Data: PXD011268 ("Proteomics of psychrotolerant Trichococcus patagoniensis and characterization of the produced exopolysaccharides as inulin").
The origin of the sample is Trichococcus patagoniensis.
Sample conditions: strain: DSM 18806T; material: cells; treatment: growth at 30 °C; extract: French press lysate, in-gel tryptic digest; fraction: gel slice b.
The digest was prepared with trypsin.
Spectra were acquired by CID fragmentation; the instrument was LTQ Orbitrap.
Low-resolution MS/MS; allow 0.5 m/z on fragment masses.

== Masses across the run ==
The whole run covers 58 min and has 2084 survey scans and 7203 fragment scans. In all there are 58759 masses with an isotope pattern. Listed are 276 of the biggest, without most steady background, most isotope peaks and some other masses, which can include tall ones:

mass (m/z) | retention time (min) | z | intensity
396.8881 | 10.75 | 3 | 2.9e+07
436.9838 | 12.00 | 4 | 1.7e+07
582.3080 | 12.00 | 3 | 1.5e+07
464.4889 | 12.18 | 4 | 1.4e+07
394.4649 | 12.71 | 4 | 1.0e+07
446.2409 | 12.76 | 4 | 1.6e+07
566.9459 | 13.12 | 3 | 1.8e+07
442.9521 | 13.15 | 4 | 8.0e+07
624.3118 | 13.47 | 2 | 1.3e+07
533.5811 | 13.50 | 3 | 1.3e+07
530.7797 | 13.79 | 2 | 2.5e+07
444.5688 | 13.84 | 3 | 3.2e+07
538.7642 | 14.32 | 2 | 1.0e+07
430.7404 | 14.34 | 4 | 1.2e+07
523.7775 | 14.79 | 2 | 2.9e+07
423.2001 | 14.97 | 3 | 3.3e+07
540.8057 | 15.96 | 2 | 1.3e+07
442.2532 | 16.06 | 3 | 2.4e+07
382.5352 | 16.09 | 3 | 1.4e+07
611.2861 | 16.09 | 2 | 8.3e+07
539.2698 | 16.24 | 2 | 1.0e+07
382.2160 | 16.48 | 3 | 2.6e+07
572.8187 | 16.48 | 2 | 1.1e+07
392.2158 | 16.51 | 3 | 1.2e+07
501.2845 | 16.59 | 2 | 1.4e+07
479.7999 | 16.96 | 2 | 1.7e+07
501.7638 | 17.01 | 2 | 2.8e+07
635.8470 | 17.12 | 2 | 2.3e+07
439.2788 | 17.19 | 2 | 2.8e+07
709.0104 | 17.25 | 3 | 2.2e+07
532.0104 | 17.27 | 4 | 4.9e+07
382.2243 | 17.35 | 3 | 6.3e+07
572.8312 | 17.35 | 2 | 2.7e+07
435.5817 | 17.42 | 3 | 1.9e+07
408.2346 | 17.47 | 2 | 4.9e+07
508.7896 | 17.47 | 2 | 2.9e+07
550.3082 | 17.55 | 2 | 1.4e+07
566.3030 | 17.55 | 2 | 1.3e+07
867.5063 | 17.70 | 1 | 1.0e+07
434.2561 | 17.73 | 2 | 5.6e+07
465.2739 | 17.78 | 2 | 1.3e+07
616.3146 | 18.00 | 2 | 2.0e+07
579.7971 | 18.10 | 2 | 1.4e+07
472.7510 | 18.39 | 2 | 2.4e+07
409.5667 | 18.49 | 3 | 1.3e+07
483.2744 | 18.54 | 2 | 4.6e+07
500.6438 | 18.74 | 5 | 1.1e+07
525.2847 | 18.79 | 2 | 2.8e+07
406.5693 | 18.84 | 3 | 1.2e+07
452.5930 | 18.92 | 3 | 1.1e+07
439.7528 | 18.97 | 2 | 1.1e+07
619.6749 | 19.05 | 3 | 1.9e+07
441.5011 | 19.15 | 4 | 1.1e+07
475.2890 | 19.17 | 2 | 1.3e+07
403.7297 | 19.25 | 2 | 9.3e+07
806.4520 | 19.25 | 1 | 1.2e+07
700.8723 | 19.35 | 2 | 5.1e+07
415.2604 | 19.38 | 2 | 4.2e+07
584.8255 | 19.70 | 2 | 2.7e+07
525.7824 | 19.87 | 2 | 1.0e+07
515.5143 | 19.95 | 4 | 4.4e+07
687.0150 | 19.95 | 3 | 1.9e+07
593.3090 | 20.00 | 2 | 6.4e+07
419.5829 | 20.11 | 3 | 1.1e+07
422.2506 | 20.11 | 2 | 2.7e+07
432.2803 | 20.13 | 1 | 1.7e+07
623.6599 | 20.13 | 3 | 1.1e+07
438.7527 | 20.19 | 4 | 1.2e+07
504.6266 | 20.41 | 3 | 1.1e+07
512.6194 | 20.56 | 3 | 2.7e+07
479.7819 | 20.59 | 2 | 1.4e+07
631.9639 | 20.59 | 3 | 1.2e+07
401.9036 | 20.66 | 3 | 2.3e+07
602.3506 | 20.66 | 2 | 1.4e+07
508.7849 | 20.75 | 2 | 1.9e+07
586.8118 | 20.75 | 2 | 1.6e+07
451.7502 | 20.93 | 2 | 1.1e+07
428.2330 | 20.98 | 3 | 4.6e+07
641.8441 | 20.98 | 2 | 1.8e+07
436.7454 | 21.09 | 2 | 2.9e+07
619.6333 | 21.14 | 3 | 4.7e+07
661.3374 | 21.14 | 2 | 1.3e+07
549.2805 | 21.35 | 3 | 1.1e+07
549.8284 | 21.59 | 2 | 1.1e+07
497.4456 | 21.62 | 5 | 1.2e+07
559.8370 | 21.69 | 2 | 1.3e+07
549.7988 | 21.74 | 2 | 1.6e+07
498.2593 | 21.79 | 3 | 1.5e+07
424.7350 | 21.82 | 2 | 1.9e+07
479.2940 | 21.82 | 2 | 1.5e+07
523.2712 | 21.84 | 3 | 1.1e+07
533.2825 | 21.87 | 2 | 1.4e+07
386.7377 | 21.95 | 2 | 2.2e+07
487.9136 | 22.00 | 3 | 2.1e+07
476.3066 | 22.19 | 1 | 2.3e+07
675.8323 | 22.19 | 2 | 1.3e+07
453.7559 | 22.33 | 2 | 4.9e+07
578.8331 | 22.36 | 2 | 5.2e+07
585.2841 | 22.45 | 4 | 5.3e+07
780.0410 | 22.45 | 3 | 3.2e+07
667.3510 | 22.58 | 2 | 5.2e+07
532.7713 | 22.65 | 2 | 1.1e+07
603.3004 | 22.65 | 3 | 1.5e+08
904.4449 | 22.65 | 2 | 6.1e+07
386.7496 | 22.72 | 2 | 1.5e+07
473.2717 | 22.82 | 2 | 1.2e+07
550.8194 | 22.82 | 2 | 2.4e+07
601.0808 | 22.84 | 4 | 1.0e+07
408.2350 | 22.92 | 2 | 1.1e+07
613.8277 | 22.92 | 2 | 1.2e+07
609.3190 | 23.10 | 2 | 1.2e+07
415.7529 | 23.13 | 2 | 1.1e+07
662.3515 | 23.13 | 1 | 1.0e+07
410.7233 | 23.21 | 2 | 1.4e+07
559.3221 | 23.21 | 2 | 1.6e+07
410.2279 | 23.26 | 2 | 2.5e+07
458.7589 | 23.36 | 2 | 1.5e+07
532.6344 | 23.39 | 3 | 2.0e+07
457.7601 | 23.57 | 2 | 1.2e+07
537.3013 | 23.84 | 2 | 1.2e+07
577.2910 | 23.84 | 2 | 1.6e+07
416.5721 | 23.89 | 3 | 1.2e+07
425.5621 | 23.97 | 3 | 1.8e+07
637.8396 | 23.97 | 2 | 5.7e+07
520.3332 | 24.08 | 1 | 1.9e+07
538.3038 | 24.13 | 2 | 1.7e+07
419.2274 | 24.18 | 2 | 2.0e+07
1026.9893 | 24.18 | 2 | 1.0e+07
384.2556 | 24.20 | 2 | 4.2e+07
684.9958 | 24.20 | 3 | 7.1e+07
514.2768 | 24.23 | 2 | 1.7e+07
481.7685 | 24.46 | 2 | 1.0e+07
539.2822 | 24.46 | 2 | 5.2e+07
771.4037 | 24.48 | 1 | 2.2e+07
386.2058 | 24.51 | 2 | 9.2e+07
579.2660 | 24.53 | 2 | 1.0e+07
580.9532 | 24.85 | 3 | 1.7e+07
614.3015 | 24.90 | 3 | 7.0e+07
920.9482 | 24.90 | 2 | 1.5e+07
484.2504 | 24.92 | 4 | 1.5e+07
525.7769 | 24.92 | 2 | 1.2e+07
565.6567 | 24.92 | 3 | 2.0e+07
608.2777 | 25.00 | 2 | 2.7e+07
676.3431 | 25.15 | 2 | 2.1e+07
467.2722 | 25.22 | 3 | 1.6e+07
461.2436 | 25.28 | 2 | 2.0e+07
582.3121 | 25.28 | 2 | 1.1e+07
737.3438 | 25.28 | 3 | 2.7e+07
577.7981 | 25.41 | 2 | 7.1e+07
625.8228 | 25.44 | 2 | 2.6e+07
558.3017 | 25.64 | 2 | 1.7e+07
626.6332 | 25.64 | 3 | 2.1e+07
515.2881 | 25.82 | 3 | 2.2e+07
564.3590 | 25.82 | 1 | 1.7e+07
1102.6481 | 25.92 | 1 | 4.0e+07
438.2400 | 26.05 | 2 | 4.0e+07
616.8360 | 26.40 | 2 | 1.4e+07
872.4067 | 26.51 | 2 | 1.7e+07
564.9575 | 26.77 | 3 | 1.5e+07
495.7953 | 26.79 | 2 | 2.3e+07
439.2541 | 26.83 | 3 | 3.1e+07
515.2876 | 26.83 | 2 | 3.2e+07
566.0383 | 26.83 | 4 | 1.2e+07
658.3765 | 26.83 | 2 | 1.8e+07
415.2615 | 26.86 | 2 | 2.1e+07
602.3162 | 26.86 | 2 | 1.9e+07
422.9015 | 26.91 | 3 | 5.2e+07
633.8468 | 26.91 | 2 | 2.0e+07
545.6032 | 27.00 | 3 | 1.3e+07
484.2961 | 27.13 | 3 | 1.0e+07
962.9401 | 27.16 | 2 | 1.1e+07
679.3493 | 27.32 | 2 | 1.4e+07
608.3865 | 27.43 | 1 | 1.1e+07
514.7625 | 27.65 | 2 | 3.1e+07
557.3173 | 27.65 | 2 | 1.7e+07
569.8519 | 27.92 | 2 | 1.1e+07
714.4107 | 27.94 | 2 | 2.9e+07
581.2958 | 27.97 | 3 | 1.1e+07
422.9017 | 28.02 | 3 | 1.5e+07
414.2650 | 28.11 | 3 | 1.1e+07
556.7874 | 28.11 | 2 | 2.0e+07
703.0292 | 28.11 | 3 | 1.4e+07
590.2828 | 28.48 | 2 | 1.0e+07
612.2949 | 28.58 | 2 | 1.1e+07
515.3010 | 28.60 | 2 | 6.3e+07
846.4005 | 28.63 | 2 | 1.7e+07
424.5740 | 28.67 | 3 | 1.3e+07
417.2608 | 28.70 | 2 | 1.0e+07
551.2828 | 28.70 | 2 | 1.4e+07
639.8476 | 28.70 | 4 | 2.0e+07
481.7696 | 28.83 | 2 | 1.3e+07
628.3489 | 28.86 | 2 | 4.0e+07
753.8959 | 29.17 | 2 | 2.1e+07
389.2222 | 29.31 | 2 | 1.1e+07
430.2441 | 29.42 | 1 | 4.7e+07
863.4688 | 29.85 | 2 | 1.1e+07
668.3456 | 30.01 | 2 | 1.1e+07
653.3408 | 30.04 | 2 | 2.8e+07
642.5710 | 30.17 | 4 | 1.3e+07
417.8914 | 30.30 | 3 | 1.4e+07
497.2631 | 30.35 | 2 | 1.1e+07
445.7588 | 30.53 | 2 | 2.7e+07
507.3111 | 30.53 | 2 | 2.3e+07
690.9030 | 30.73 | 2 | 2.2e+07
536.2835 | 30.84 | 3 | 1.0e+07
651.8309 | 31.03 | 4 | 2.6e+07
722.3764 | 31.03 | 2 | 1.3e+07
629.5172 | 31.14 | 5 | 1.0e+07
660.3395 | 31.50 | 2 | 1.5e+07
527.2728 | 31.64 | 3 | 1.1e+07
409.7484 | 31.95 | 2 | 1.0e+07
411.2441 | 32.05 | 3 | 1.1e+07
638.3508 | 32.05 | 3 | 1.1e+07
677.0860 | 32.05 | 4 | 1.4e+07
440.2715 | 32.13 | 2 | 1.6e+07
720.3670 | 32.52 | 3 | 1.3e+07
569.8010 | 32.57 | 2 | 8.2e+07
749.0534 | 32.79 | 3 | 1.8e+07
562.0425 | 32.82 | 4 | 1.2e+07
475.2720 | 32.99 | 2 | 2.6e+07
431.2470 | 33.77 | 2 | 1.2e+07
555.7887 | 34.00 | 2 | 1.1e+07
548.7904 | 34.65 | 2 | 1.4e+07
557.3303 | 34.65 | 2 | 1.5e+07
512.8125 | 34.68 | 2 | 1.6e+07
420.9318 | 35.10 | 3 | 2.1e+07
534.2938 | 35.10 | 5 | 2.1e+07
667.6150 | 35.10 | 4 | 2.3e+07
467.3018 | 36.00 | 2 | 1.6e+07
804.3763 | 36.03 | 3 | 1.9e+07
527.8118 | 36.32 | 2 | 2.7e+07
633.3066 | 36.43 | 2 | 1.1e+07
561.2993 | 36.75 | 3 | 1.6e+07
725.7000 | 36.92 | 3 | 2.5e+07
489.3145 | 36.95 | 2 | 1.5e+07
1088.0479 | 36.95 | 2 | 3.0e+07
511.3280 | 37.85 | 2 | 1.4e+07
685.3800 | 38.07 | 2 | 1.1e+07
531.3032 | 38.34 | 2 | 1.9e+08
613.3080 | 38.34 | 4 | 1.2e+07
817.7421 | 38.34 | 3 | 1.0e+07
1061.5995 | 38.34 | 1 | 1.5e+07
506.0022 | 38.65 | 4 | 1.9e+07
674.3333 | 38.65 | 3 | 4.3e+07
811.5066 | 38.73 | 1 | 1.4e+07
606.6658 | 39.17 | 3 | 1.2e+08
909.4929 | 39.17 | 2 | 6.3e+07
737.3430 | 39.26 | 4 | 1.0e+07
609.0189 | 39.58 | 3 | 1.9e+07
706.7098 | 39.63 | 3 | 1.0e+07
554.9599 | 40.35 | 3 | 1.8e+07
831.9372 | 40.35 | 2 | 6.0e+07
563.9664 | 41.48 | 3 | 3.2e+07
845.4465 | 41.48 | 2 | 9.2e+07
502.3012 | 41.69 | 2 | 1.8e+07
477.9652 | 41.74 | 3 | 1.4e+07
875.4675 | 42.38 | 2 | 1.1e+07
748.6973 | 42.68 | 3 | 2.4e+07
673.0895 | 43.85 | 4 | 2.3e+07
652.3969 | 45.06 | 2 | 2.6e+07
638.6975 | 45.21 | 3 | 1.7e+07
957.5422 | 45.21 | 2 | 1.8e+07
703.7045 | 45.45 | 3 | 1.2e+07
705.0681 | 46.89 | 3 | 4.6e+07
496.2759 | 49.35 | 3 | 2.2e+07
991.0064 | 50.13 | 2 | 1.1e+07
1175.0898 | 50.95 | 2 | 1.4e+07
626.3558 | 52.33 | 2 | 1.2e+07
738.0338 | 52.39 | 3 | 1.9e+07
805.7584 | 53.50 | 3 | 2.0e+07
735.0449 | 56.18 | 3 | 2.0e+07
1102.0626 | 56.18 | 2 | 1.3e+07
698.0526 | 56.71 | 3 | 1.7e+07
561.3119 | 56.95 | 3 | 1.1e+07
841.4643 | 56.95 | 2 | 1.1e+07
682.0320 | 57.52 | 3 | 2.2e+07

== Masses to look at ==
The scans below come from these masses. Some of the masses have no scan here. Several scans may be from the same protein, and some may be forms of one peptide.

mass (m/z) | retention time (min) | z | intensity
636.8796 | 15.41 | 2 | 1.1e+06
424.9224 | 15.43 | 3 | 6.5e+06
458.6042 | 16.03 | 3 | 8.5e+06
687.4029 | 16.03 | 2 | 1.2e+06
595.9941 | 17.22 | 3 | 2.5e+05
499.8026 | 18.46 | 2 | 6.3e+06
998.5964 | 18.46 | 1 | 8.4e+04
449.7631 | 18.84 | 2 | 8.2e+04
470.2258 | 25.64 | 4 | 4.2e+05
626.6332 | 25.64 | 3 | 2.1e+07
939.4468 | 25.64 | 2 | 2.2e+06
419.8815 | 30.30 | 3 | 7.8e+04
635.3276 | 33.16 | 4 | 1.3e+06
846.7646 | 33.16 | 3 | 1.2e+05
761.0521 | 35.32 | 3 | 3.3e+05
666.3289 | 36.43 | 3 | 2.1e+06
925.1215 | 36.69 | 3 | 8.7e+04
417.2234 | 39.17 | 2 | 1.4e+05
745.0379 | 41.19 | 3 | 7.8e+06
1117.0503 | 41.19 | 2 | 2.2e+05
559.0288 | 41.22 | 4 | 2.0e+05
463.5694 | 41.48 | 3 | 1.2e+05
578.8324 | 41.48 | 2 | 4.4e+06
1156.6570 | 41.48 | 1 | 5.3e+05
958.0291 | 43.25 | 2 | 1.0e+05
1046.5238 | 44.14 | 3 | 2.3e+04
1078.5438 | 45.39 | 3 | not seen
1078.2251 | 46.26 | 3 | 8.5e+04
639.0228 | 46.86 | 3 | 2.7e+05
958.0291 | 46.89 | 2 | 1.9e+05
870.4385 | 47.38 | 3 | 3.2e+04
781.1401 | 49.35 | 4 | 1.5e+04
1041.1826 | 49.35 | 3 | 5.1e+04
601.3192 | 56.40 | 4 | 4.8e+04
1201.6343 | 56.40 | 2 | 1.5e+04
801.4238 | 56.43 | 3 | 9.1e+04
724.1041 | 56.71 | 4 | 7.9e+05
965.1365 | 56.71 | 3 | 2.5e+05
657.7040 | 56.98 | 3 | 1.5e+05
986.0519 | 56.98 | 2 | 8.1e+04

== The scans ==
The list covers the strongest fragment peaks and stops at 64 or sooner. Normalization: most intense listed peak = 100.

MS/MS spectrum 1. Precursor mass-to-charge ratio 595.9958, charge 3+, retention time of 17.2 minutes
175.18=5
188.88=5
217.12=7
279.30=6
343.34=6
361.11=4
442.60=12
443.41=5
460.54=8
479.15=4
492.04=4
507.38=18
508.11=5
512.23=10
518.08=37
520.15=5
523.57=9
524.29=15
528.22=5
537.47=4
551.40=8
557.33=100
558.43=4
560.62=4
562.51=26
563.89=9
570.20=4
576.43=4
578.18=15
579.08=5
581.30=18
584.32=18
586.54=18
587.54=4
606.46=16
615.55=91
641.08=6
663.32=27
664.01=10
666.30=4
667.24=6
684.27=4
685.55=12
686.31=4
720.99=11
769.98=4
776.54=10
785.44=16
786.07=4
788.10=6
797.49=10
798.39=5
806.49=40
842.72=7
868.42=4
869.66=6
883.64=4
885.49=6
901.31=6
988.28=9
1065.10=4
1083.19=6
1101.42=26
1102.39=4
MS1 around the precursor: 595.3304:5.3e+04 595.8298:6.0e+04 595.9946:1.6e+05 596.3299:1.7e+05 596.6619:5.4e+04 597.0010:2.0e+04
Assignments: 175.18 y1 | 361.11 y3 | 557.33 y5 | 279.30 y5++ | 685.55 y6 | 885.49 y8 | 563.89 y10++ | 663.32 y12++ | 720.99 y13++ | 785.44 y14++ | 524.29 y14+++ | 562.51 y15+++ | 217.12 b2 | 901.31 b8 | 988.28 b9 | 1101.42 b10 | 551.40 b10++ | 615.55 b11++ | 664.01 b12++ | 806.49 b15++ | 667.24 y6-H2O | 776.54 y14-H2O++ | 518.08 y14-H2O+++ | 606.46 b11-H2O++ | 797.49 b15-H2O++ | 558.43 y5 iso1 | 1102.39 b10 iso1
Best hit: TDEDKAKLSLKPVADR [very strong]

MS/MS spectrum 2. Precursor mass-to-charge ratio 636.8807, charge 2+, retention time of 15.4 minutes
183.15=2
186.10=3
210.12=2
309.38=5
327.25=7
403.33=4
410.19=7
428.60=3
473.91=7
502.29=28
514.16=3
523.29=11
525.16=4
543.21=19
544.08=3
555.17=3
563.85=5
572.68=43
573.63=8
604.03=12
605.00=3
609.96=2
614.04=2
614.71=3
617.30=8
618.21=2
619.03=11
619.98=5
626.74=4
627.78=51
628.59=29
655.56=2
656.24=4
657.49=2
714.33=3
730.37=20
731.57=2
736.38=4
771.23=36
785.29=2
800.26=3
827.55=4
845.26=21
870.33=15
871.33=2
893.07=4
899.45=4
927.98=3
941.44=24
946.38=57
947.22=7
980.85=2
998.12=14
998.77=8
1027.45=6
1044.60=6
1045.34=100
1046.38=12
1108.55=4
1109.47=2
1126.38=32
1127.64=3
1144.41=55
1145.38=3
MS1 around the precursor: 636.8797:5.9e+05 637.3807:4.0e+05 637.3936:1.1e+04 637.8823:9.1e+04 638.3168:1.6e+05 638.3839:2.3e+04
Assignments: 403.33 y4 | 502.29 y5 | 617.30 y6 | 730.37 y7 | 845.26 y8 | 946.38 y9 | 1045.34 y10 | 523.29 y10++ | 1144.41 y11 | 572.68 y11++ | 327.25 b3 | 543.21 b5 | 656.24 b6 | 771.23 b7 | 870.33 b8 | 941.44 b9 | 998.12 b10 | 1126.38 b11 | 1027.45 y10-H2O | 1127.64 y11-NH3 | 210.12 b2-H2O | 410.19 b4-H2O | 525.16 b5-H2O | 1108.55 b11-H2O | 627.78 parent-H2O++ | 544.08 b5 iso1 | 618.21 y6 iso1 | 871.33 b8 iso1 | 947.22 y9 iso1 | 1046.38 y10 iso1 | 1145.38 y11 iso1
Best hit: KVVTDLDVAGKK [very strong]

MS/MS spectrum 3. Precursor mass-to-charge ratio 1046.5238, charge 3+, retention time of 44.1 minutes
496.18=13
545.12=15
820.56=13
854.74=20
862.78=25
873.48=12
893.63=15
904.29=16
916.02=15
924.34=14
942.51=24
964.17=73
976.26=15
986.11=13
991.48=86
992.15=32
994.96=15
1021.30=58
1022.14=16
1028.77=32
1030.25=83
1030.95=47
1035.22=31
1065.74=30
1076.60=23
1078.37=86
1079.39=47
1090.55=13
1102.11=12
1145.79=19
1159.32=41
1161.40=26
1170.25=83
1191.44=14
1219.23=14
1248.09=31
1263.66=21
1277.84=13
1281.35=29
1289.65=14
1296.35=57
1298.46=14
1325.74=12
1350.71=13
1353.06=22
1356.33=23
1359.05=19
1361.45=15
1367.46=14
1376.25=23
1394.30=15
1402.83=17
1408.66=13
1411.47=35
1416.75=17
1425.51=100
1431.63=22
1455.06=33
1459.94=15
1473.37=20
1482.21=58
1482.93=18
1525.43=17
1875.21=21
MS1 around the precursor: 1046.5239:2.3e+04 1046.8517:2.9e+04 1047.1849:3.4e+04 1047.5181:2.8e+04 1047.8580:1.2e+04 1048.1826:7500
Assignments: 991.48 y9 | 496.18 y9++ | 1078.37 y10 | 1263.66 y12 | 1170.25 y22++ | 1248.09 y24++ | 1361.45 y26++ | 1455.06 y27++ | 1298.46 b12 | 1411.47 b13 | 994.96 b18++ | 1030.25 b19++ | 1376.25 b26++ | 1425.51 b27++ | 1482.21 b28++ | 986.11 b18-H2O++ | 1021.30 b19-H2O++ | 1416.75 b27-H2O++ | 1079.39 y10 iso1
Best hit: TQWLNGVNGSQLLNDAYNASPTSM[Oxidation]TAVLR [strong]

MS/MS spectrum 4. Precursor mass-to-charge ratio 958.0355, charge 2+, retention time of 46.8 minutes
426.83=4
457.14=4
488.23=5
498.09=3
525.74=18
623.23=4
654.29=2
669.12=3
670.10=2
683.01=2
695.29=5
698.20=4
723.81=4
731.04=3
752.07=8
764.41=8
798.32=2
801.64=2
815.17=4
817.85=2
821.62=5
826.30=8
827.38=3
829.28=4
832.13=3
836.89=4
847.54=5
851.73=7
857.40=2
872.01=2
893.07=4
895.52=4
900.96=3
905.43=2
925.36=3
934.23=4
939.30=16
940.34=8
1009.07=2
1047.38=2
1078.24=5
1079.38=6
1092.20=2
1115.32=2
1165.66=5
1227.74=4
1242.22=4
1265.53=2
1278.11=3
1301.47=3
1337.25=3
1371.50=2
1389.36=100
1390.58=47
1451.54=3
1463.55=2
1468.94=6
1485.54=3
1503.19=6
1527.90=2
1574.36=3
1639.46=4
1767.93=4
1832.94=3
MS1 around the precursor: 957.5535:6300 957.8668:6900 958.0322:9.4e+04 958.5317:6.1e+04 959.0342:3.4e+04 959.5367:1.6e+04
Assignments: 801.64 y7 | 1503.19 y13 | 752.07 y13++ | 851.73 y15++ | 525.74 b5 | 723.81 b7 | 836.89 b8 | 1468.94 b13
Best hit: IVQALPTINYLIENNAK as its M+1 isotope [strong]

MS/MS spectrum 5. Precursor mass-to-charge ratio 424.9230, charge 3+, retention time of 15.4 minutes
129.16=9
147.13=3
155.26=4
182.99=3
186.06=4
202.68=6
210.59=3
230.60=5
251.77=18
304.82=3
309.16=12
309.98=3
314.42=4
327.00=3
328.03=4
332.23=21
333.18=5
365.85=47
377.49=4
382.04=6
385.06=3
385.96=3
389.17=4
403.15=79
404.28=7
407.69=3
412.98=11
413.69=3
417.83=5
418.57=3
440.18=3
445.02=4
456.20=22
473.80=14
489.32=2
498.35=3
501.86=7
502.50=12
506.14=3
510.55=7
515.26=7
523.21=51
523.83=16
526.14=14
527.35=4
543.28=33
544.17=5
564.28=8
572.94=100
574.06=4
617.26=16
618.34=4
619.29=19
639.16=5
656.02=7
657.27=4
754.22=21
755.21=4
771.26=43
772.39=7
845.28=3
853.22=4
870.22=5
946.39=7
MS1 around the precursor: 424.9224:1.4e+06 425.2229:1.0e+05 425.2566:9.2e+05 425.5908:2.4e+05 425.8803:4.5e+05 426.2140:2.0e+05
The same neutral mass as scan 2, at another charge and at about the same time. Shared peaks include scan 2's b7, y4, y5, y6, y8, y9, y10++ and y11++.
Assignments: 147.13 y1 | 332.23 y3 | 403.15 y4 | 502.50 y5 | 251.77 y5++ | 617.26 y6 | 365.85 y7++ | 845.28 y8 | 946.39 y9 | 473.80 y9++ | 523.21 y10++ | 572.94 y11++ | 327.00 b3 | 543.28 b5 | 771.26 b7 | 526.14 b5-NH3 | 754.22 b7-NH3 | 309.16 y6++ or b3-H2O | 404.28 y4 iso1 | 544.17 b5 iso1 | 618.34 y6 iso1 | 755.21 b7-NH3 iso1 | 772.39 b7 iso1
Best hit: KVVTDLDVAGKK [very strong]

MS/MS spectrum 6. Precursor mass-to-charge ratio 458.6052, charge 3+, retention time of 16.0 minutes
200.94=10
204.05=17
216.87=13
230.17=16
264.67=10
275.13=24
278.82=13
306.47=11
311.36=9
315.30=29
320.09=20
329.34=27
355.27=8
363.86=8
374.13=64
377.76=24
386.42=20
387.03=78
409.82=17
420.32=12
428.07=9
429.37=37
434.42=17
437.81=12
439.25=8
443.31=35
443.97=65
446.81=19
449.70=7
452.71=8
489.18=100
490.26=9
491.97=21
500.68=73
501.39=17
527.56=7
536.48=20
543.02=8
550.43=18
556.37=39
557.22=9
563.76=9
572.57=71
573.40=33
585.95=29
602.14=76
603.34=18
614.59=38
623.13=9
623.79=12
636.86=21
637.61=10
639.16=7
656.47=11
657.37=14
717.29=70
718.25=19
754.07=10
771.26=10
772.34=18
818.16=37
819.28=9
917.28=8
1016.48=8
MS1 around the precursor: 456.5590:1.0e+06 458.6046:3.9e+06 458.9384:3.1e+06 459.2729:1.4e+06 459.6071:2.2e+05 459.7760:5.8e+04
Assignments: 204.05 y2 | 275.13 y3 | 374.13 y4 | 489.18 y5 | 602.14 y6 | 717.29 y7 | 409.82 y8++ | 917.28 y9 | 1016.48 y10 | 572.57 y11++ | 636.86 y12++ | 230.17 b2 | 556.37 b5 | 278.82 b5++ | 657.37 b6 | 329.34 b6++ | 772.34 b7 | 387.03 b7++ | 443.31 b8++ | 500.68 b9++ | 550.43 b10++ | 585.95 b11++ | 614.59 b12++ | 439.25 b4-H2O | 320.09 b6-H2O++ | 377.76 b7-H2O++ | 452.71 parent-H2O+++ | 490.26 y5 iso1 | 557.22 b5 iso1 | 718.25 y7 iso1
Best hit: TKKVVTDLDVAGK [very strong]

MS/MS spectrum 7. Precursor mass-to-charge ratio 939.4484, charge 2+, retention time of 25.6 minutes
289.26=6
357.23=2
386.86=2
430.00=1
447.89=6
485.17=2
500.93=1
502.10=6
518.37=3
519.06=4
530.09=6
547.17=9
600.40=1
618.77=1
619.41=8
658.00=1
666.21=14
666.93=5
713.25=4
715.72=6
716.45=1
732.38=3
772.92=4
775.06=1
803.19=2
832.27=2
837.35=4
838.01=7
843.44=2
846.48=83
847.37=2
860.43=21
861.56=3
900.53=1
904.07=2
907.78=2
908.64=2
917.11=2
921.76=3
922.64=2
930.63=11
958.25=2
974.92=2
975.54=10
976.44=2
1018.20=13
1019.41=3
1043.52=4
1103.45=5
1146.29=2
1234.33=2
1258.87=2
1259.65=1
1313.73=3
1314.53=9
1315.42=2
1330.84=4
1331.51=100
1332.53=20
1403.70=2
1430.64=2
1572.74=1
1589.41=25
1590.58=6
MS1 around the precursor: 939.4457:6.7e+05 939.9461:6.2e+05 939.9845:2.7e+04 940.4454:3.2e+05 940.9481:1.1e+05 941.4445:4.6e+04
Assignments: 289.26 y2 | 518.37 y4 | 619.41 y5 | 732.38 y6 | 860.43 y8 | 975.54 y9 | 1103.45 y10 | 1331.51 y12 | 666.21 y12++ | 1430.64 y13 | 715.72 y13++ | 772.92 y14++ | 846.48 y15++ | 547.17 b5 | 1018.20 b9 | 1146.29 b11 | 1589.41 b15 | 1313.73 y12-H2O | 1314.53 y12-NH3 | 837.35 y15-H2O++ | 530.09 b5-NH3 | 519.06 a5 | 930.63 parent-H2O++ | 861.56 y8 iso1 | 976.44 y9 iso1 | 1315.42 y12-NH3 iso1 | 1332.53 y12 iso1 | 1590.58 b15 iso1
Best hit: ADFNVPMKDGAITNDNR [very strong]

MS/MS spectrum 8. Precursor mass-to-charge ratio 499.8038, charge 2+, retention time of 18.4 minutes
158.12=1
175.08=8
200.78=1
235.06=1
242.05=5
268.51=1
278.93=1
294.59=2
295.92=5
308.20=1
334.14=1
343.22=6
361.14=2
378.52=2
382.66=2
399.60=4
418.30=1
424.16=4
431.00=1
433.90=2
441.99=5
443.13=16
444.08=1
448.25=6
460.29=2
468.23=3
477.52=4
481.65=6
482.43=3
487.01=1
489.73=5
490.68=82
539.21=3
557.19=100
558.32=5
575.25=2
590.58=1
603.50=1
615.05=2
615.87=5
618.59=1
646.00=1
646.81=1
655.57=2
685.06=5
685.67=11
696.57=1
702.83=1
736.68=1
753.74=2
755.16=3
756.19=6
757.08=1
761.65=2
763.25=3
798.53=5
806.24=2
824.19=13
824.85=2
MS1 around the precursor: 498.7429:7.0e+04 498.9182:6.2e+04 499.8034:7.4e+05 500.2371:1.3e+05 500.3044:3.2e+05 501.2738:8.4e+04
Against scan 1, this peptide measures about 787.37 Da lighter. Recurring here: that scan's y1, y5 and y6.
Assignments: 175.08 y1 | 460.29 y4 | 557.19 y5 | 685.67 y6 | 798.53 y7 | 399.60 y7++ | 824.19 b8 | 424.16 b4-H2O | 443.13 y4-NH3 or y8++ | 490.68 parent-H2O++ | 558.32 y5 iso1
Best hit: LSLKPVADR [very strong]

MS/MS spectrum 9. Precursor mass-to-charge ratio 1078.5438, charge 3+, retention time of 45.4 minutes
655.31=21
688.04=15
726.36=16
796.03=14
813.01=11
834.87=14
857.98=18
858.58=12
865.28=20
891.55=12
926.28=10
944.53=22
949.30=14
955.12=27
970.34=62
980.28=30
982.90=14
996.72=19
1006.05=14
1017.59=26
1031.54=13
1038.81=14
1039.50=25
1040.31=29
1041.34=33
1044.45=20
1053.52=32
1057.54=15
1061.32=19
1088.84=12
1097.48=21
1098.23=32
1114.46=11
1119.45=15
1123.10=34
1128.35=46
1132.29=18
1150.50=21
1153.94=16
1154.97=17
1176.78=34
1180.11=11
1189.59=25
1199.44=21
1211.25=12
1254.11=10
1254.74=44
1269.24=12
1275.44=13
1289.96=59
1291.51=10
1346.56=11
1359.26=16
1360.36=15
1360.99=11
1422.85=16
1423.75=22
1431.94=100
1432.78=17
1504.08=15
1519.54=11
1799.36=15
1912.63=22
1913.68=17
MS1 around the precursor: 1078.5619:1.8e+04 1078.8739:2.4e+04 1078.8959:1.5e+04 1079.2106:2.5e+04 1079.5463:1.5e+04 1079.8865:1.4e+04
Assignments: 655.31 y7 | 726.36 y8 | 970.34 y10 | 1041.34 y11 | 1128.35 y12 | 1199.44 y13 | 1346.56 y14 | 857.98 y18++ | 982.90 y20++ | 1040.31 y21++ | 1098.23 y22++ | 1154.97 y23++ | 1211.25 y24++ | 1275.44 y25++ | 1431.94 y28++ | 955.12 y28+++ | 813.01 b8 | 926.28 b9 | 1039.50 b10 | 1269.24 b12 | 1519.54 b14 | 865.28 b16++ | 944.53 b18++ | 1053.52 b20++ | 1132.29 b22++ | 1254.74 b24++ | 1289.96 b25++ | 1044.45 b20-H2O++
Best hit: AALDPESELLN[Deamidated]DHLPIGTFASADEAPAVAVAK [strong]

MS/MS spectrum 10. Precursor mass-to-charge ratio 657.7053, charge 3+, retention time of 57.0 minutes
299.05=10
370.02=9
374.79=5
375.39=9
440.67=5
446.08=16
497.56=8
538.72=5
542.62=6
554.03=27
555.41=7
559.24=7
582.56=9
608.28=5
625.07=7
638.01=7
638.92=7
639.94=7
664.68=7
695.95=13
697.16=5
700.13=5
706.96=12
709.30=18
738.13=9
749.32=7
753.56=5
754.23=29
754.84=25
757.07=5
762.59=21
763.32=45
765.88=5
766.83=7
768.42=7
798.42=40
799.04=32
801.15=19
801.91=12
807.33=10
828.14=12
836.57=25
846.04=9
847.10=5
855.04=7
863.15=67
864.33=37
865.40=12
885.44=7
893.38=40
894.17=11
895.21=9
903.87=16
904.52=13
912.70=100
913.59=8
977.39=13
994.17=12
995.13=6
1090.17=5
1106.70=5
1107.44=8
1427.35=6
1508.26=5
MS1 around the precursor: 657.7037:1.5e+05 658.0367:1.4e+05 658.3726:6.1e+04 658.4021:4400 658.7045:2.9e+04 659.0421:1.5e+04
Assignments: 446.08 y4 | 559.24 y5 | 807.33 y7 | 977.39 y9 | 538.72 y10++ | 638.01 y12++ | 709.30 y14++ | 765.88 y15++ | 801.15 y16++ | 836.57 y17++ | 893.38 y18++ | 299.05 b3 | 370.02 b4 | 625.07 b7 | 695.95 b8 | 994.17 b11 | 497.56 b11++ | 1107.44 b12 | 582.56 b13++ | 706.96 b15++ | 763.32 b16++ | 799.04 b17++ | 863.15 b18++ | 912.70 b19++ | 664.68 y13-H2O++ | 700.13 y14-H2O++ | 608.28 b7-NH3 | 749.32 b9-H2O | 754.23 b16-H2O++ | 903.87 b19-H2O++ | 554.03 b6 or b12++ | 995.13 b11 iso1
Best hit: NALAALAAAQVLGM[Oxidation]TIAEVK [very strong]

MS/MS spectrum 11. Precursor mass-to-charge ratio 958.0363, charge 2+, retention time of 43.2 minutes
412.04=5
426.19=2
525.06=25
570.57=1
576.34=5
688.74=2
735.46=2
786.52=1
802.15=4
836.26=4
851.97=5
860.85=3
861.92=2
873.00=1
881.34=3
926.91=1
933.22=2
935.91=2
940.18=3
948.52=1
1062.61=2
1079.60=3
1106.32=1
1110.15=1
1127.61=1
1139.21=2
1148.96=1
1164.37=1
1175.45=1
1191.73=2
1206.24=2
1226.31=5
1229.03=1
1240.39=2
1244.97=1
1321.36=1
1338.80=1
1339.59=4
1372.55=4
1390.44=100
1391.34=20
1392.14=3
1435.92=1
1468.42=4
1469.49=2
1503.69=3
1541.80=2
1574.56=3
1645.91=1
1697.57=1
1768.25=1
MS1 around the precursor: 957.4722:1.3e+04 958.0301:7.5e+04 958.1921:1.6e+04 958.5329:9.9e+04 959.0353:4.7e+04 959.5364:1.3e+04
Assignments: 802.15 y7 | 1390.44 y12 | 1503.69 y13 | 1574.56 y14 | 851.97 y15++ | 412.04 b4 | 525.06 b5 | 836.26 b8 | 1339.59 b12 | 1372.55 y12-H2O | 1391.34 y12 iso1
Best hit: IVQALPTINYLIENN[Deamidated]AK [weak] or IVQALPTINYLIEN[Deamidated]NAK [weak]
The site of the modification is ambiguous.

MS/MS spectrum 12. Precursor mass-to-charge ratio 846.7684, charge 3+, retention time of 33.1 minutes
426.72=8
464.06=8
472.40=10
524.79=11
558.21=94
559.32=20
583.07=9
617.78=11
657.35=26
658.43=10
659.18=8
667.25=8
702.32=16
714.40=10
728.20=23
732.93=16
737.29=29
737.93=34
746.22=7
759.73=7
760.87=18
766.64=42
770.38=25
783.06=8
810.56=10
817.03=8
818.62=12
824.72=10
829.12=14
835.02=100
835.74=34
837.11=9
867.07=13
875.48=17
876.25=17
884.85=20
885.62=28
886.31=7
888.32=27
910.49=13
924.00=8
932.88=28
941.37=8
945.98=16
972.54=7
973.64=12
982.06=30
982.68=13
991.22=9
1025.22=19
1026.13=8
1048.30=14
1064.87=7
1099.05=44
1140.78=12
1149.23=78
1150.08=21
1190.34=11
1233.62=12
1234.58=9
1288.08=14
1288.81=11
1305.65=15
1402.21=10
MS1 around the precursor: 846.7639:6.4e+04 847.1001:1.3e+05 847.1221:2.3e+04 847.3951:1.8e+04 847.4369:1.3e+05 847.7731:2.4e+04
Assignments: 558.21 y5 | 657.35 y6 | 770.38 y7 | 885.62 y8 | 524.79 y9++ | 1233.62 y11 | 617.78 y11++ | 667.25 y12++ | 702.32 y13++ | 759.73 y14++ | 888.32 y16++ | 945.98 y17++ | 1025.22 y19++ | 1099.05 y20++ | 732.93 y20+++ | 1149.23 y21++ | 766.64 y21+++ | 1305.65 b12 | 884.85 b16++ | 941.37 b17++ | 991.22 b18++ | 982.06 b18-H2O++ | 559.32 y5 iso1 | 658.43 y6 iso1 | 1234.58 y11 iso1
Best hit: QLTFGTDEKDAVNAYDIVPGKTR [very strong]

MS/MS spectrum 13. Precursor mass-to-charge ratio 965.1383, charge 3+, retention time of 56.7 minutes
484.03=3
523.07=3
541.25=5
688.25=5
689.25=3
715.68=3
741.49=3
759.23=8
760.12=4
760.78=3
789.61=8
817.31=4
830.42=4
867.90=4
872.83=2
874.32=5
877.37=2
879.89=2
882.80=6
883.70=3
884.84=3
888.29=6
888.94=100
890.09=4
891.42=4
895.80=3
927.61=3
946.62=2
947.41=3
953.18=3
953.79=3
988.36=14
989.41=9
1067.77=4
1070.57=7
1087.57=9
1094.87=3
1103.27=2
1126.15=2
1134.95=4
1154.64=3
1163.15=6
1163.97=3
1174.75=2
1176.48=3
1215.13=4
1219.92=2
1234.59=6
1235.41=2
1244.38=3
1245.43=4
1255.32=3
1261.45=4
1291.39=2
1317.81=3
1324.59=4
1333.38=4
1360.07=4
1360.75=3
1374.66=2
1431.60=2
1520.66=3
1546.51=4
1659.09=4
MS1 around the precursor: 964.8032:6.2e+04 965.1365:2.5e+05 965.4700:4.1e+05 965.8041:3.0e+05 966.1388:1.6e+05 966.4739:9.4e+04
Assignments: 541.25 y5 | 688.25 y6 | 759.23 y7 | 874.32 y8 | 988.36 y9 | 1087.57 y10 | 1234.59 y11 | 1070.57 y19++ | 1163.15 y21++ | 888.94 y24+++ | 1261.45 b11 | 1374.66 b12 | 1431.60 b13 | 830.42 b15++ | 1360.07 b25++ | 689.25 y6 iso1 | 760.12 y7 iso1 | 989.41 y9 iso1 | 1235.41 y11 iso1
Best hit: NDPELGKYWASLGDLFVNDAFGTAHR [very strong]

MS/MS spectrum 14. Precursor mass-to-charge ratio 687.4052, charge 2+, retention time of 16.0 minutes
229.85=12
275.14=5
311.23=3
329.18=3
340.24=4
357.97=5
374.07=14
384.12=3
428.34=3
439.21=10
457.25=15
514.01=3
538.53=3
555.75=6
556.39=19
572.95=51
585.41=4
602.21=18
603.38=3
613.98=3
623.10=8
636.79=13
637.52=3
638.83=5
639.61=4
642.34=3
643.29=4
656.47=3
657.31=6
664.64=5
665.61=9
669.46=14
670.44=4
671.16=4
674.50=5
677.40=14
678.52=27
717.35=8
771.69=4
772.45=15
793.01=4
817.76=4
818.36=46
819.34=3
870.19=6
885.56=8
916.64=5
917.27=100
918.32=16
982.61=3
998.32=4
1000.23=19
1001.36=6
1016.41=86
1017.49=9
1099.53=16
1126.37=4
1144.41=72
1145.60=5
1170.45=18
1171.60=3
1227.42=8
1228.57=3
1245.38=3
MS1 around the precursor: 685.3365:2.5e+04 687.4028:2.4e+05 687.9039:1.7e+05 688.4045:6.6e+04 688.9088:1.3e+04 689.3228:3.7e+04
The same neutral mass as scan 6, at another charge and at about the same time. Shared peaks include scan 6's y3, y4, y6, y7, y9, y10, y11++ and y12++.
Assignments: 275.14 y3 | 374.07 y4 | 602.21 y6 | 717.35 y7 | 818.36 y8 | 917.27 y9 | 1016.41 y10 | 1144.41 y11 | 572.95 y11++ | 636.79 y12++ | 229.85 b2 | 357.97 b3 | 457.25 b4 | 556.39 b5 | 657.31 b6 | 772.45 b7 | 885.56 b8 | 1000.23 b9 | 1099.53 b10 | 1170.45 b11 | 1227.42 b12 | 998.32 y10-H2O | 340.24 b3-H2O | 439.21 b4-H2O | 678.52 parent-H2O++ | 603.38 y6 iso1 | 819.34 y8 iso1 | 918.32 y9 iso1 | 1001.36 b9 iso1 | 1017.49 y10 iso1 | 1145.60 y11 iso1 | 1171.60 b11 iso1 | 1228.57 b12 iso1
Best hit: TKKVVTDLDVAGK [very strong]

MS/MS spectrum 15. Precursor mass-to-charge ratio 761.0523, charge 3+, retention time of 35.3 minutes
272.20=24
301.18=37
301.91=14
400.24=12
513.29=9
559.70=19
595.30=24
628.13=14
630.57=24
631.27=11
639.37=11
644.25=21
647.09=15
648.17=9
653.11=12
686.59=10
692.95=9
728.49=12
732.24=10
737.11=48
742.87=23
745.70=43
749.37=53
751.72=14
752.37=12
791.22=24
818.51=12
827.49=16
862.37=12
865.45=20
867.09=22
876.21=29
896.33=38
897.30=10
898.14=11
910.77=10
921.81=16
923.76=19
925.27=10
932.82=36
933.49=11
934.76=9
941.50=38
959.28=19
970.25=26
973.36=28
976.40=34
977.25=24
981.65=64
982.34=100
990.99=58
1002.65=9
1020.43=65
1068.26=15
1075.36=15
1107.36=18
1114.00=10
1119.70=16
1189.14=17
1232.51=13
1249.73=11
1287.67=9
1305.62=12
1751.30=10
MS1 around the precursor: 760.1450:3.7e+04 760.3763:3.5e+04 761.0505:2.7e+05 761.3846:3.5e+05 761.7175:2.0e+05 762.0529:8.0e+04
Relative to scan 12, the neutral mass is about 257.15 Da lighter. Shared peaks include scan 12's b12, b17++ and b18++. Moved by the same mass: that scan's y5 to 301.18 (y3 here), y6 to 400.24 (y4 here), y7 to 513.29 (y5 here), y8 to 628.13 (y6 here), y11 to 976.40 (y9 here).
Assignments: 301.18 y3 | 400.24 y4 | 513.29 y5 | 628.13 y6 | 791.22 y7 | 862.37 y8 | 976.40 y9 | 1075.36 y10 | 896.33 y17++ | 970.25 y18++ | 647.09 y18+++ | 1305.62 b12 | 653.11 b12++ | 745.70 b14++ | 827.49 b15++ | 941.50 b17++ | 990.99 b18++ | 644.25 b12-H2O++ | 818.51 b15-H2O++ | 631.27 y12++ or b6-NH3 | 932.82 b17-H2O++ or b17-NH3++ | 982.34 b18-H2O++ or b18-NH3++ | 1020.43 b9 or y19++ | 1068.26 b20++ or y20-H2O++ | 977.25 y9 iso1
Best hit: QLTFGTDEKDAVNAYDIVPGK [very strong]

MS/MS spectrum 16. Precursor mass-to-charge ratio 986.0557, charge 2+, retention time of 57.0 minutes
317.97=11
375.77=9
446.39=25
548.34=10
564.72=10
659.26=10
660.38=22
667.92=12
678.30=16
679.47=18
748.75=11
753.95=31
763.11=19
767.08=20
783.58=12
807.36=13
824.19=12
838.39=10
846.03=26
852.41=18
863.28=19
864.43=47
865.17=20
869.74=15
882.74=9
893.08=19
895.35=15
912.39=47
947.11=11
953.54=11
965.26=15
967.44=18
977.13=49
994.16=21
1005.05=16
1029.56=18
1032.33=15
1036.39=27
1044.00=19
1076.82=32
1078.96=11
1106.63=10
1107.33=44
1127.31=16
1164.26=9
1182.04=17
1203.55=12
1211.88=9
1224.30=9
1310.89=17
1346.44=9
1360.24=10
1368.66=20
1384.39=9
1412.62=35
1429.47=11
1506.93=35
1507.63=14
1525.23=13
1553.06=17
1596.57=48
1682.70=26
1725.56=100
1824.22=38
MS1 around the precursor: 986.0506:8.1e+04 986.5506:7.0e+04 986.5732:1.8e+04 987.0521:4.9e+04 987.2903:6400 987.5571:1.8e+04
Same neutral mass as scan 10, at another charge and at about the same time. Shared peaks include scan 10's b11, b12 and y7.
Assignments: 807.36 y7 | 864.43 y8 | 1346.44 y13 | 767.08 b9 | 895.35 b10 | 994.16 b11 | 1107.33 b12 | 1164.26 b13 | 1412.62 b15 | 1596.57 b17 | 1725.56 b18 | 678.30 b8-H2O | 1507.63 b16-H2O
Best hit: NALAALAAAQVLGM[Oxidation]TIAEVK [very strong]

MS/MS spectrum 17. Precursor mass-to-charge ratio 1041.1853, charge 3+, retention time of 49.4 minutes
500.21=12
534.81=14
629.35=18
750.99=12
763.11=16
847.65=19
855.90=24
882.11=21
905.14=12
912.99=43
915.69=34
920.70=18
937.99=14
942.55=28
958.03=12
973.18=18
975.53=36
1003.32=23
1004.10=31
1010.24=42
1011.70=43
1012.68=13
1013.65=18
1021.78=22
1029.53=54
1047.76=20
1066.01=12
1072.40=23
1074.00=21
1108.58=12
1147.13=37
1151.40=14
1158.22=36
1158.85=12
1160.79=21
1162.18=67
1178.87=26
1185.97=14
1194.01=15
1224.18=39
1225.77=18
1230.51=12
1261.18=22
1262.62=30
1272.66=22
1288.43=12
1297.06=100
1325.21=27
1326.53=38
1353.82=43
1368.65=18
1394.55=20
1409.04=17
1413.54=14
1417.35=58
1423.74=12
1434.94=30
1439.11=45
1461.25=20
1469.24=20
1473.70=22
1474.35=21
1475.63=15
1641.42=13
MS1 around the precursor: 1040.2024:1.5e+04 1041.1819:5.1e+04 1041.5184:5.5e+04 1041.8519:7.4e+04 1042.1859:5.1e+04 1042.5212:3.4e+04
Relative to scan 3, the neutral mass is about 16.02 Da lighter. Shifted by that mass, divided by the ion's charge: that scan's b28++ to 1474.35, y9 to 975.53, y22++ to 1162.18, y26++ to 1353.82.
Assignments: 975.53 y9 | 855.90 y16++ | 1162.18 y22++ | 1297.06 y25++ | 1353.82 y26++ | 937.99 b17++ | 1074.00 b20++ | 1474.35 b28++
Best hit: TQWLNGVNGSQLLNDAYNASPTSMTAVLR [strong]

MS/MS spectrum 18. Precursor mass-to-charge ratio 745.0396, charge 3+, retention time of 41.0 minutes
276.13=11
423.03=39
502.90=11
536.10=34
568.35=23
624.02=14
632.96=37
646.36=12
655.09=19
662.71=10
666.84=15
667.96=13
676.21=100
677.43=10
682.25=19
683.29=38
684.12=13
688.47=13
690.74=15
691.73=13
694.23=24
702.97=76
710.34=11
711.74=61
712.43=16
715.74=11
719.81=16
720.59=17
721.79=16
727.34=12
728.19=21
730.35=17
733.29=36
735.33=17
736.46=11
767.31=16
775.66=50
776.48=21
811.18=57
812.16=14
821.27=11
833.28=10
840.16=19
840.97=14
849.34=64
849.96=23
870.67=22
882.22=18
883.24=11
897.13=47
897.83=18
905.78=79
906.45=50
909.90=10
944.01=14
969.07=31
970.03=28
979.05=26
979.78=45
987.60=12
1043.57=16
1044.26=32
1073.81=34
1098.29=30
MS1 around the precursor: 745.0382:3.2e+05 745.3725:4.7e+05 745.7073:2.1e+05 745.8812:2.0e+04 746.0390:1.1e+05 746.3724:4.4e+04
Assignments: 276.13 y2 | 423.03 y3 | 536.10 y4 | 683.29 y5 | 811.18 y7 | 882.22 y8 | 969.07 y9 | 1098.29 y10 | 821.27 b9 | 568.35 b12++ | 632.96 b13++ | 676.21 b14++ | 711.74 b15++ | 775.66 b17++ | 849.34 b18++ | 905.78 b19++ | 979.78 b20++ | 1044.26 b21++ | 684.12 y5 iso1 | 812.16 y7 iso1 | 883.24 y8 iso1
Best hit: AHASNVGIASNLESAAGFLM[Oxidation]EK [strong]

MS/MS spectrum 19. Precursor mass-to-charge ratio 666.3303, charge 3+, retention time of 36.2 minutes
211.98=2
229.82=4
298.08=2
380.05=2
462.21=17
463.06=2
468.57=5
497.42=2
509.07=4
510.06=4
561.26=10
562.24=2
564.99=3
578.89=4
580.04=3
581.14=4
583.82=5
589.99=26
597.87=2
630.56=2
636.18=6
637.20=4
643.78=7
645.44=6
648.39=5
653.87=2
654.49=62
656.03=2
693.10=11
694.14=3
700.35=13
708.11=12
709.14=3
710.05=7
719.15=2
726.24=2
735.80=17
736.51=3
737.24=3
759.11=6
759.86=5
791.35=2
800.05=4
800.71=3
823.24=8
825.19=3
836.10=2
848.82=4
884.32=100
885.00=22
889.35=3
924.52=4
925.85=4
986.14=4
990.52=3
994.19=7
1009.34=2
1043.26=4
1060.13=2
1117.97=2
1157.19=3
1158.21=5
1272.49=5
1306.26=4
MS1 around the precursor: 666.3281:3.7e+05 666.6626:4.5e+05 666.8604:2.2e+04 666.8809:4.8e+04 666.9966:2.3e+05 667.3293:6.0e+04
Assignments: 462.21 y4 | 561.26 y5 | 708.11 y6 | 823.24 y7 | 1043.26 y9 | 1158.21 y10 | 643.78 y11++ | 700.35 y12++ | 735.80 y13++ | 884.32 y16++ | 589.99 y16+++ | 229.82 b2 | 211.98 b2-H2O | 509.07 b5-H2O | 581.14 b6-NH3 | 693.10 b7-H2O | 463.06 y4 iso1 | 562.24 y5 iso1 | 709.14 y6 iso1
Best hit: QTPAEALKDGYDFVPMSK [very strong]

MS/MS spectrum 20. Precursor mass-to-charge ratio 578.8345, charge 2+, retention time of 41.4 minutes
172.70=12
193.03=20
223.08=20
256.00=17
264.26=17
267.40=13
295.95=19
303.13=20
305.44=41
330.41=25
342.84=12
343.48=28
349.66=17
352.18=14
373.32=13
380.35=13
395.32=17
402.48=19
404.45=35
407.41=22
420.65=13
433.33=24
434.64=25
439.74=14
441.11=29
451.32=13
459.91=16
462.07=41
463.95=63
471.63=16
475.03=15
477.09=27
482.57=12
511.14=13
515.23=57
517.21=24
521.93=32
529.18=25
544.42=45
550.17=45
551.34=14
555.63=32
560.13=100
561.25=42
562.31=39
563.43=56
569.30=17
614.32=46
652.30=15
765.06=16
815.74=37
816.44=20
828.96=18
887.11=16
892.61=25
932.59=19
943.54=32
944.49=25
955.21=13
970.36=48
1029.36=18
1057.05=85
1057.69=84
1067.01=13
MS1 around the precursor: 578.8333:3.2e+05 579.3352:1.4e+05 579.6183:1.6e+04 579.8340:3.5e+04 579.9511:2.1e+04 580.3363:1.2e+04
Assignments: 402.48 y4 | 515.23 y5 | 970.36 y10
Best hit: GEALEAAIAALK [strong]

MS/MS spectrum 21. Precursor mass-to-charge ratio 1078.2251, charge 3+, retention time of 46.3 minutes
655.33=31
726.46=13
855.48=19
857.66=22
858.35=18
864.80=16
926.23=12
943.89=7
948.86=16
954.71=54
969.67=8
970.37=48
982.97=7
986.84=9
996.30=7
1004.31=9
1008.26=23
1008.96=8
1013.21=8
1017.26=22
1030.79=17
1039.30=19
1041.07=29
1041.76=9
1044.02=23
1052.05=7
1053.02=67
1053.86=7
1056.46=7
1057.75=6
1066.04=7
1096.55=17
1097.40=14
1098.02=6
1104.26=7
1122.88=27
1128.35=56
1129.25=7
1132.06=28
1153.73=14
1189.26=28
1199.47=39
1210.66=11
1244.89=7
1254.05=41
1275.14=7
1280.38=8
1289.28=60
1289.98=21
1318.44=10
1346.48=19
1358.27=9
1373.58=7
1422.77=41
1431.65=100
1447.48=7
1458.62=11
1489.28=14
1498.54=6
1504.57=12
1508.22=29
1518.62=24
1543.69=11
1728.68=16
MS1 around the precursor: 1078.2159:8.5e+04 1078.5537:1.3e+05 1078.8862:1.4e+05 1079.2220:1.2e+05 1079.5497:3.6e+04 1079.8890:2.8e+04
Relative to scan 9, the neutral mass is about 0.96 Da lighter. Recurring here: scan 9's y13, y14, y18++, y20++, y22++, y25++, y28++ and y28+++.
Assignments: 655.33 y7 | 726.46 y8 | 855.48 y9 | 970.37 y10 | 1128.35 y12 | 1199.47 y13 | 1346.48 y14 | 1447.48 y15 | 1504.57 y16 | 857.66 y18++ | 982.97 y20++ | 1098.02 y22++ | 1210.66 y24++ | 1275.14 y25++ | 1318.44 y26++ | 1431.65 y28++ | 954.71 y28+++ | 1489.28 y29++ | 1030.79 y30+++ | 926.23 b9 | 1039.30 b10 | 1518.62 b14 | 1728.68 b16 | 864.80 b16++ | 943.89 b18++ | 1017.26 b19++ | 1053.02 b20++ | 1096.55 b21++ | 1132.06 b22++ | 1189.26 b23++ | 1254.05 b24++ | 1289.28 b25++ | 1373.58 b27++ | 1458.62 b29++ | 1508.22 b30++ | 1543.69 b31++ | 1044.02 b20-H2O++ | 1122.88 b22-H2O++ | 1244.89 b24-H2O++ | 1422.77 b28++ or y28-H2O++ | 1129.25 y12 iso1
Best hit: AALDPESELLNDHLPIGTFASADEAPAVAVAK [very strong]

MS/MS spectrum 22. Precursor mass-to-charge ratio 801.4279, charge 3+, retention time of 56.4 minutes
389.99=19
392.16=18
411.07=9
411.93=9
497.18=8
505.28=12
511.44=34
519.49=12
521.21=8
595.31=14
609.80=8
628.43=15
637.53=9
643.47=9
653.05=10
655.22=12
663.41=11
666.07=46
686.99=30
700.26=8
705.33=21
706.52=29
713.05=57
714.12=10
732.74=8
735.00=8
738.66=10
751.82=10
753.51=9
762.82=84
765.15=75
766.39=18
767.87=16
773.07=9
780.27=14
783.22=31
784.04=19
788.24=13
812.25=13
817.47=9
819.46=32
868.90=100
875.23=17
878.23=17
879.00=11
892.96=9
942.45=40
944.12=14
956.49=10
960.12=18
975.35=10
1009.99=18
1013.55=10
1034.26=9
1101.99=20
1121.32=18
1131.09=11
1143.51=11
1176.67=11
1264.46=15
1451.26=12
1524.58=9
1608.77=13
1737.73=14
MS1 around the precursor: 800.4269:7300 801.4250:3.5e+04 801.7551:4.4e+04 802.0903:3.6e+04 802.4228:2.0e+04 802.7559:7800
Assignments: 389.99 y3 | 666.07 y5 | 765.15 y6 | 878.23 y7 | 1264.46 y11 | 713.05 b15++ | 1524.58 b16 | 762.82 b16++ | 819.46 b17++ | 868.90 b18++ | 942.45 b19++
Best hit: GEALEAAIAALKDGDVLVFENTR [strong]

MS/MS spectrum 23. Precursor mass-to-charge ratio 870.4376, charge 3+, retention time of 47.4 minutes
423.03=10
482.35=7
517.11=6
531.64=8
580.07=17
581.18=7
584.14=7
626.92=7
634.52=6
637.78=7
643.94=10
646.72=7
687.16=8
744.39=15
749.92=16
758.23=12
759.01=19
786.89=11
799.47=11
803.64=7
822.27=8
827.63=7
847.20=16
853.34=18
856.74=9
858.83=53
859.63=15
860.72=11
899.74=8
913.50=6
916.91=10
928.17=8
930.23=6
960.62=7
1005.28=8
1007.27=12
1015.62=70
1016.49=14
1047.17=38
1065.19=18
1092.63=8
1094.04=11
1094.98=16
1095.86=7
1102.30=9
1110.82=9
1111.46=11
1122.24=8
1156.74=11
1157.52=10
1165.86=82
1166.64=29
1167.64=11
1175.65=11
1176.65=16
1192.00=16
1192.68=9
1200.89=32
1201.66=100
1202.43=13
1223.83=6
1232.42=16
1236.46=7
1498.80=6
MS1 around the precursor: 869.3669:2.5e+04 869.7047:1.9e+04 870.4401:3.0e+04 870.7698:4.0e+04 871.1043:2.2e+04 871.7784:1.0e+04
Assignments: 1015.62 y19++ | 1065.19 y20++ | 1122.24 y21++ | 1200.89 y23++ | 643.94 b13++ | 758.23 b16++ | 786.89 b17++ | 916.91 b19++ | 1047.17 b21++ | 1111.46 b22++ | 1175.65 b23++ | 1232.42 b24++ | 1156.74 y22-H2O++ | 1102.30 b22-H2O++ | 1165.86 y22++ or y10
Best hit: AHASNVGIASNLESAAGFLMEKEIK, carrying a sodium ion in place of a proton (+21.982 Da) at an undetermined site [strong]

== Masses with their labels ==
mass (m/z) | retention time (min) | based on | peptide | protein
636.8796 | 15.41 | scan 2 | KVVTDLDVAGKK | pgk
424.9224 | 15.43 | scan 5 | KVVTDLDVAGKK | pgk
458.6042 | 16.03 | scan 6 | TKKVVTDLDVAGK | pgk
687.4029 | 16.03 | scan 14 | TKKVVTDLDVAGK | pgk
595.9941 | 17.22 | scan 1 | TDEDKAKLSLKPVADR | pgk
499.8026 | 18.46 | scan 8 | LSLKPVADR | pgk
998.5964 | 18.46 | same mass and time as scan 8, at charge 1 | LSLKPVADR | pgk
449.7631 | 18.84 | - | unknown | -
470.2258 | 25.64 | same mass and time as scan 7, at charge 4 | ADFNVPMKDGAITNDNR | pgk
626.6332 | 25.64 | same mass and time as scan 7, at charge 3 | ADFNVPMKDGAITNDNR | pgk
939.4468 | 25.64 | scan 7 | ADFNVPMKDGAITNDNR | pgk
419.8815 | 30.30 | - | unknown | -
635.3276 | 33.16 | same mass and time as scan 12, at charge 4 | QLTFGTDEKDAVNAYDIVPGKTR | murF
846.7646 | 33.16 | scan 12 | QLTFGTDEKDAVNAYDIVPGKTR | murF
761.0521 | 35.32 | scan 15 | QLTFGTDEKDAVNAYDIVPGK | murF
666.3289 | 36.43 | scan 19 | QTPAEALKDGYDFVPMSK | Carbon starvation protein CstA (A0A2T5I9I1)
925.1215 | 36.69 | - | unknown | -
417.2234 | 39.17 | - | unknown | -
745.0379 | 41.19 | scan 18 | AHASNVGIASNLESAAGFLM[Oxidation]EK | pgk
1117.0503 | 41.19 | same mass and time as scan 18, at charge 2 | AHASNVGIASNLESAAGFLM[Oxidation]EK | pgk
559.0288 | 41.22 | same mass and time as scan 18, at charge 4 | AHASNVGIASNLESAAGFLM[Oxidation]EK | pgk
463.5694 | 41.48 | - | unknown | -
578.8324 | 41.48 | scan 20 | GEALEAAIAALK | pgk
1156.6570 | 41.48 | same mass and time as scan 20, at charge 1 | GEALEAAIAALK | pgk
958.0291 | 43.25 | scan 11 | IVQALPTINYLIENN[Deamidated]AK (site uncertain) | pgk
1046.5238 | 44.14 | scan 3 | TQWLNGVNGSQLLNDAYNASPTSM[Oxidation]TAVLR | murF
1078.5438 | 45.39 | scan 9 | AALDPESELLN[Deamidated]DHLPIGTFASADEAPAVAVAK | Carbon starvation protein CstA (A0A2T5I9I1)
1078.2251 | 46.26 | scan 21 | AALDPESELLNDHLPIGTFASADEAPAVAVAK | Carbon starvation protein CstA (A0A2T5I9I1)
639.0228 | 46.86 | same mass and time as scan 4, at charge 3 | IVQALPTINYLIENNAK as its M+1 isotope | pgk
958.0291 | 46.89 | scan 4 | IVQALPTINYLIENNAK as its M+1 isotope | pgk
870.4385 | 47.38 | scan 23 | AHASNVGIASNLESAAGFLMEKEIK plus a sodium ion in place of a proton (+21.982 Da), site not determined | pgk
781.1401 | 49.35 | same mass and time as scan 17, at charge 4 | TQWLNGVNGSQLLNDAYNASPTSMTAVLR | murF
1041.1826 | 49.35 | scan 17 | TQWLNGVNGSQLLNDAYNASPTSMTAVLR | murF
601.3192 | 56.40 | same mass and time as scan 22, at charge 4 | GEALEAAIAALKDGDVLVFENTR | pgk
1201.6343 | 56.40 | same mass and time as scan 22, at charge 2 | GEALEAAIAALKDGDVLVFENTR | pgk
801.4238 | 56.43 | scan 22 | GEALEAAIAALKDGDVLVFENTR | pgk
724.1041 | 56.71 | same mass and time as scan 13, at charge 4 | NDPELGKYWASLGDLFVNDAFGTAHR | pgk
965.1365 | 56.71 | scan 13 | NDPELGKYWASLGDLFVNDAFGTAHR | pgk
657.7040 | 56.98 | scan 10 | NALAALAAAQVLGM[Oxidation]TIAEVK | murF
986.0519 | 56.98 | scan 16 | NALAALAAAQVLGM[Oxidation]TIAEVK | murF

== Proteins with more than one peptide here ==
- Scans 1, 2, 4, 5, 6, 7, 8, 11, 13, 14, 18, 20, 22 and 23: 11 peptides of Phosphoglycerate kinase (pgk, A0A2T5IN96). These scans cover residues 2-15, 20-53, 65-80, 97-119 and 131-181 of its 396 residues.
- Scans 3, 10, 12, 15, 16 and 17: 4 peptides of UDP-N-acetylmuramoyl-tripeptide--D-alanyl-D-alanine ligase (murF, A0A2T5IF31). These scans cover residues 241-263, 288-307 and 320-348 of its 458 residues.
- Scans 9, 19 and 21: 2 peptides of Carbon starvation protein CstA (C8U37_12813, A0A2T5I9I1). These scans cover residues 33-50 and 470-501 of its 501 residues.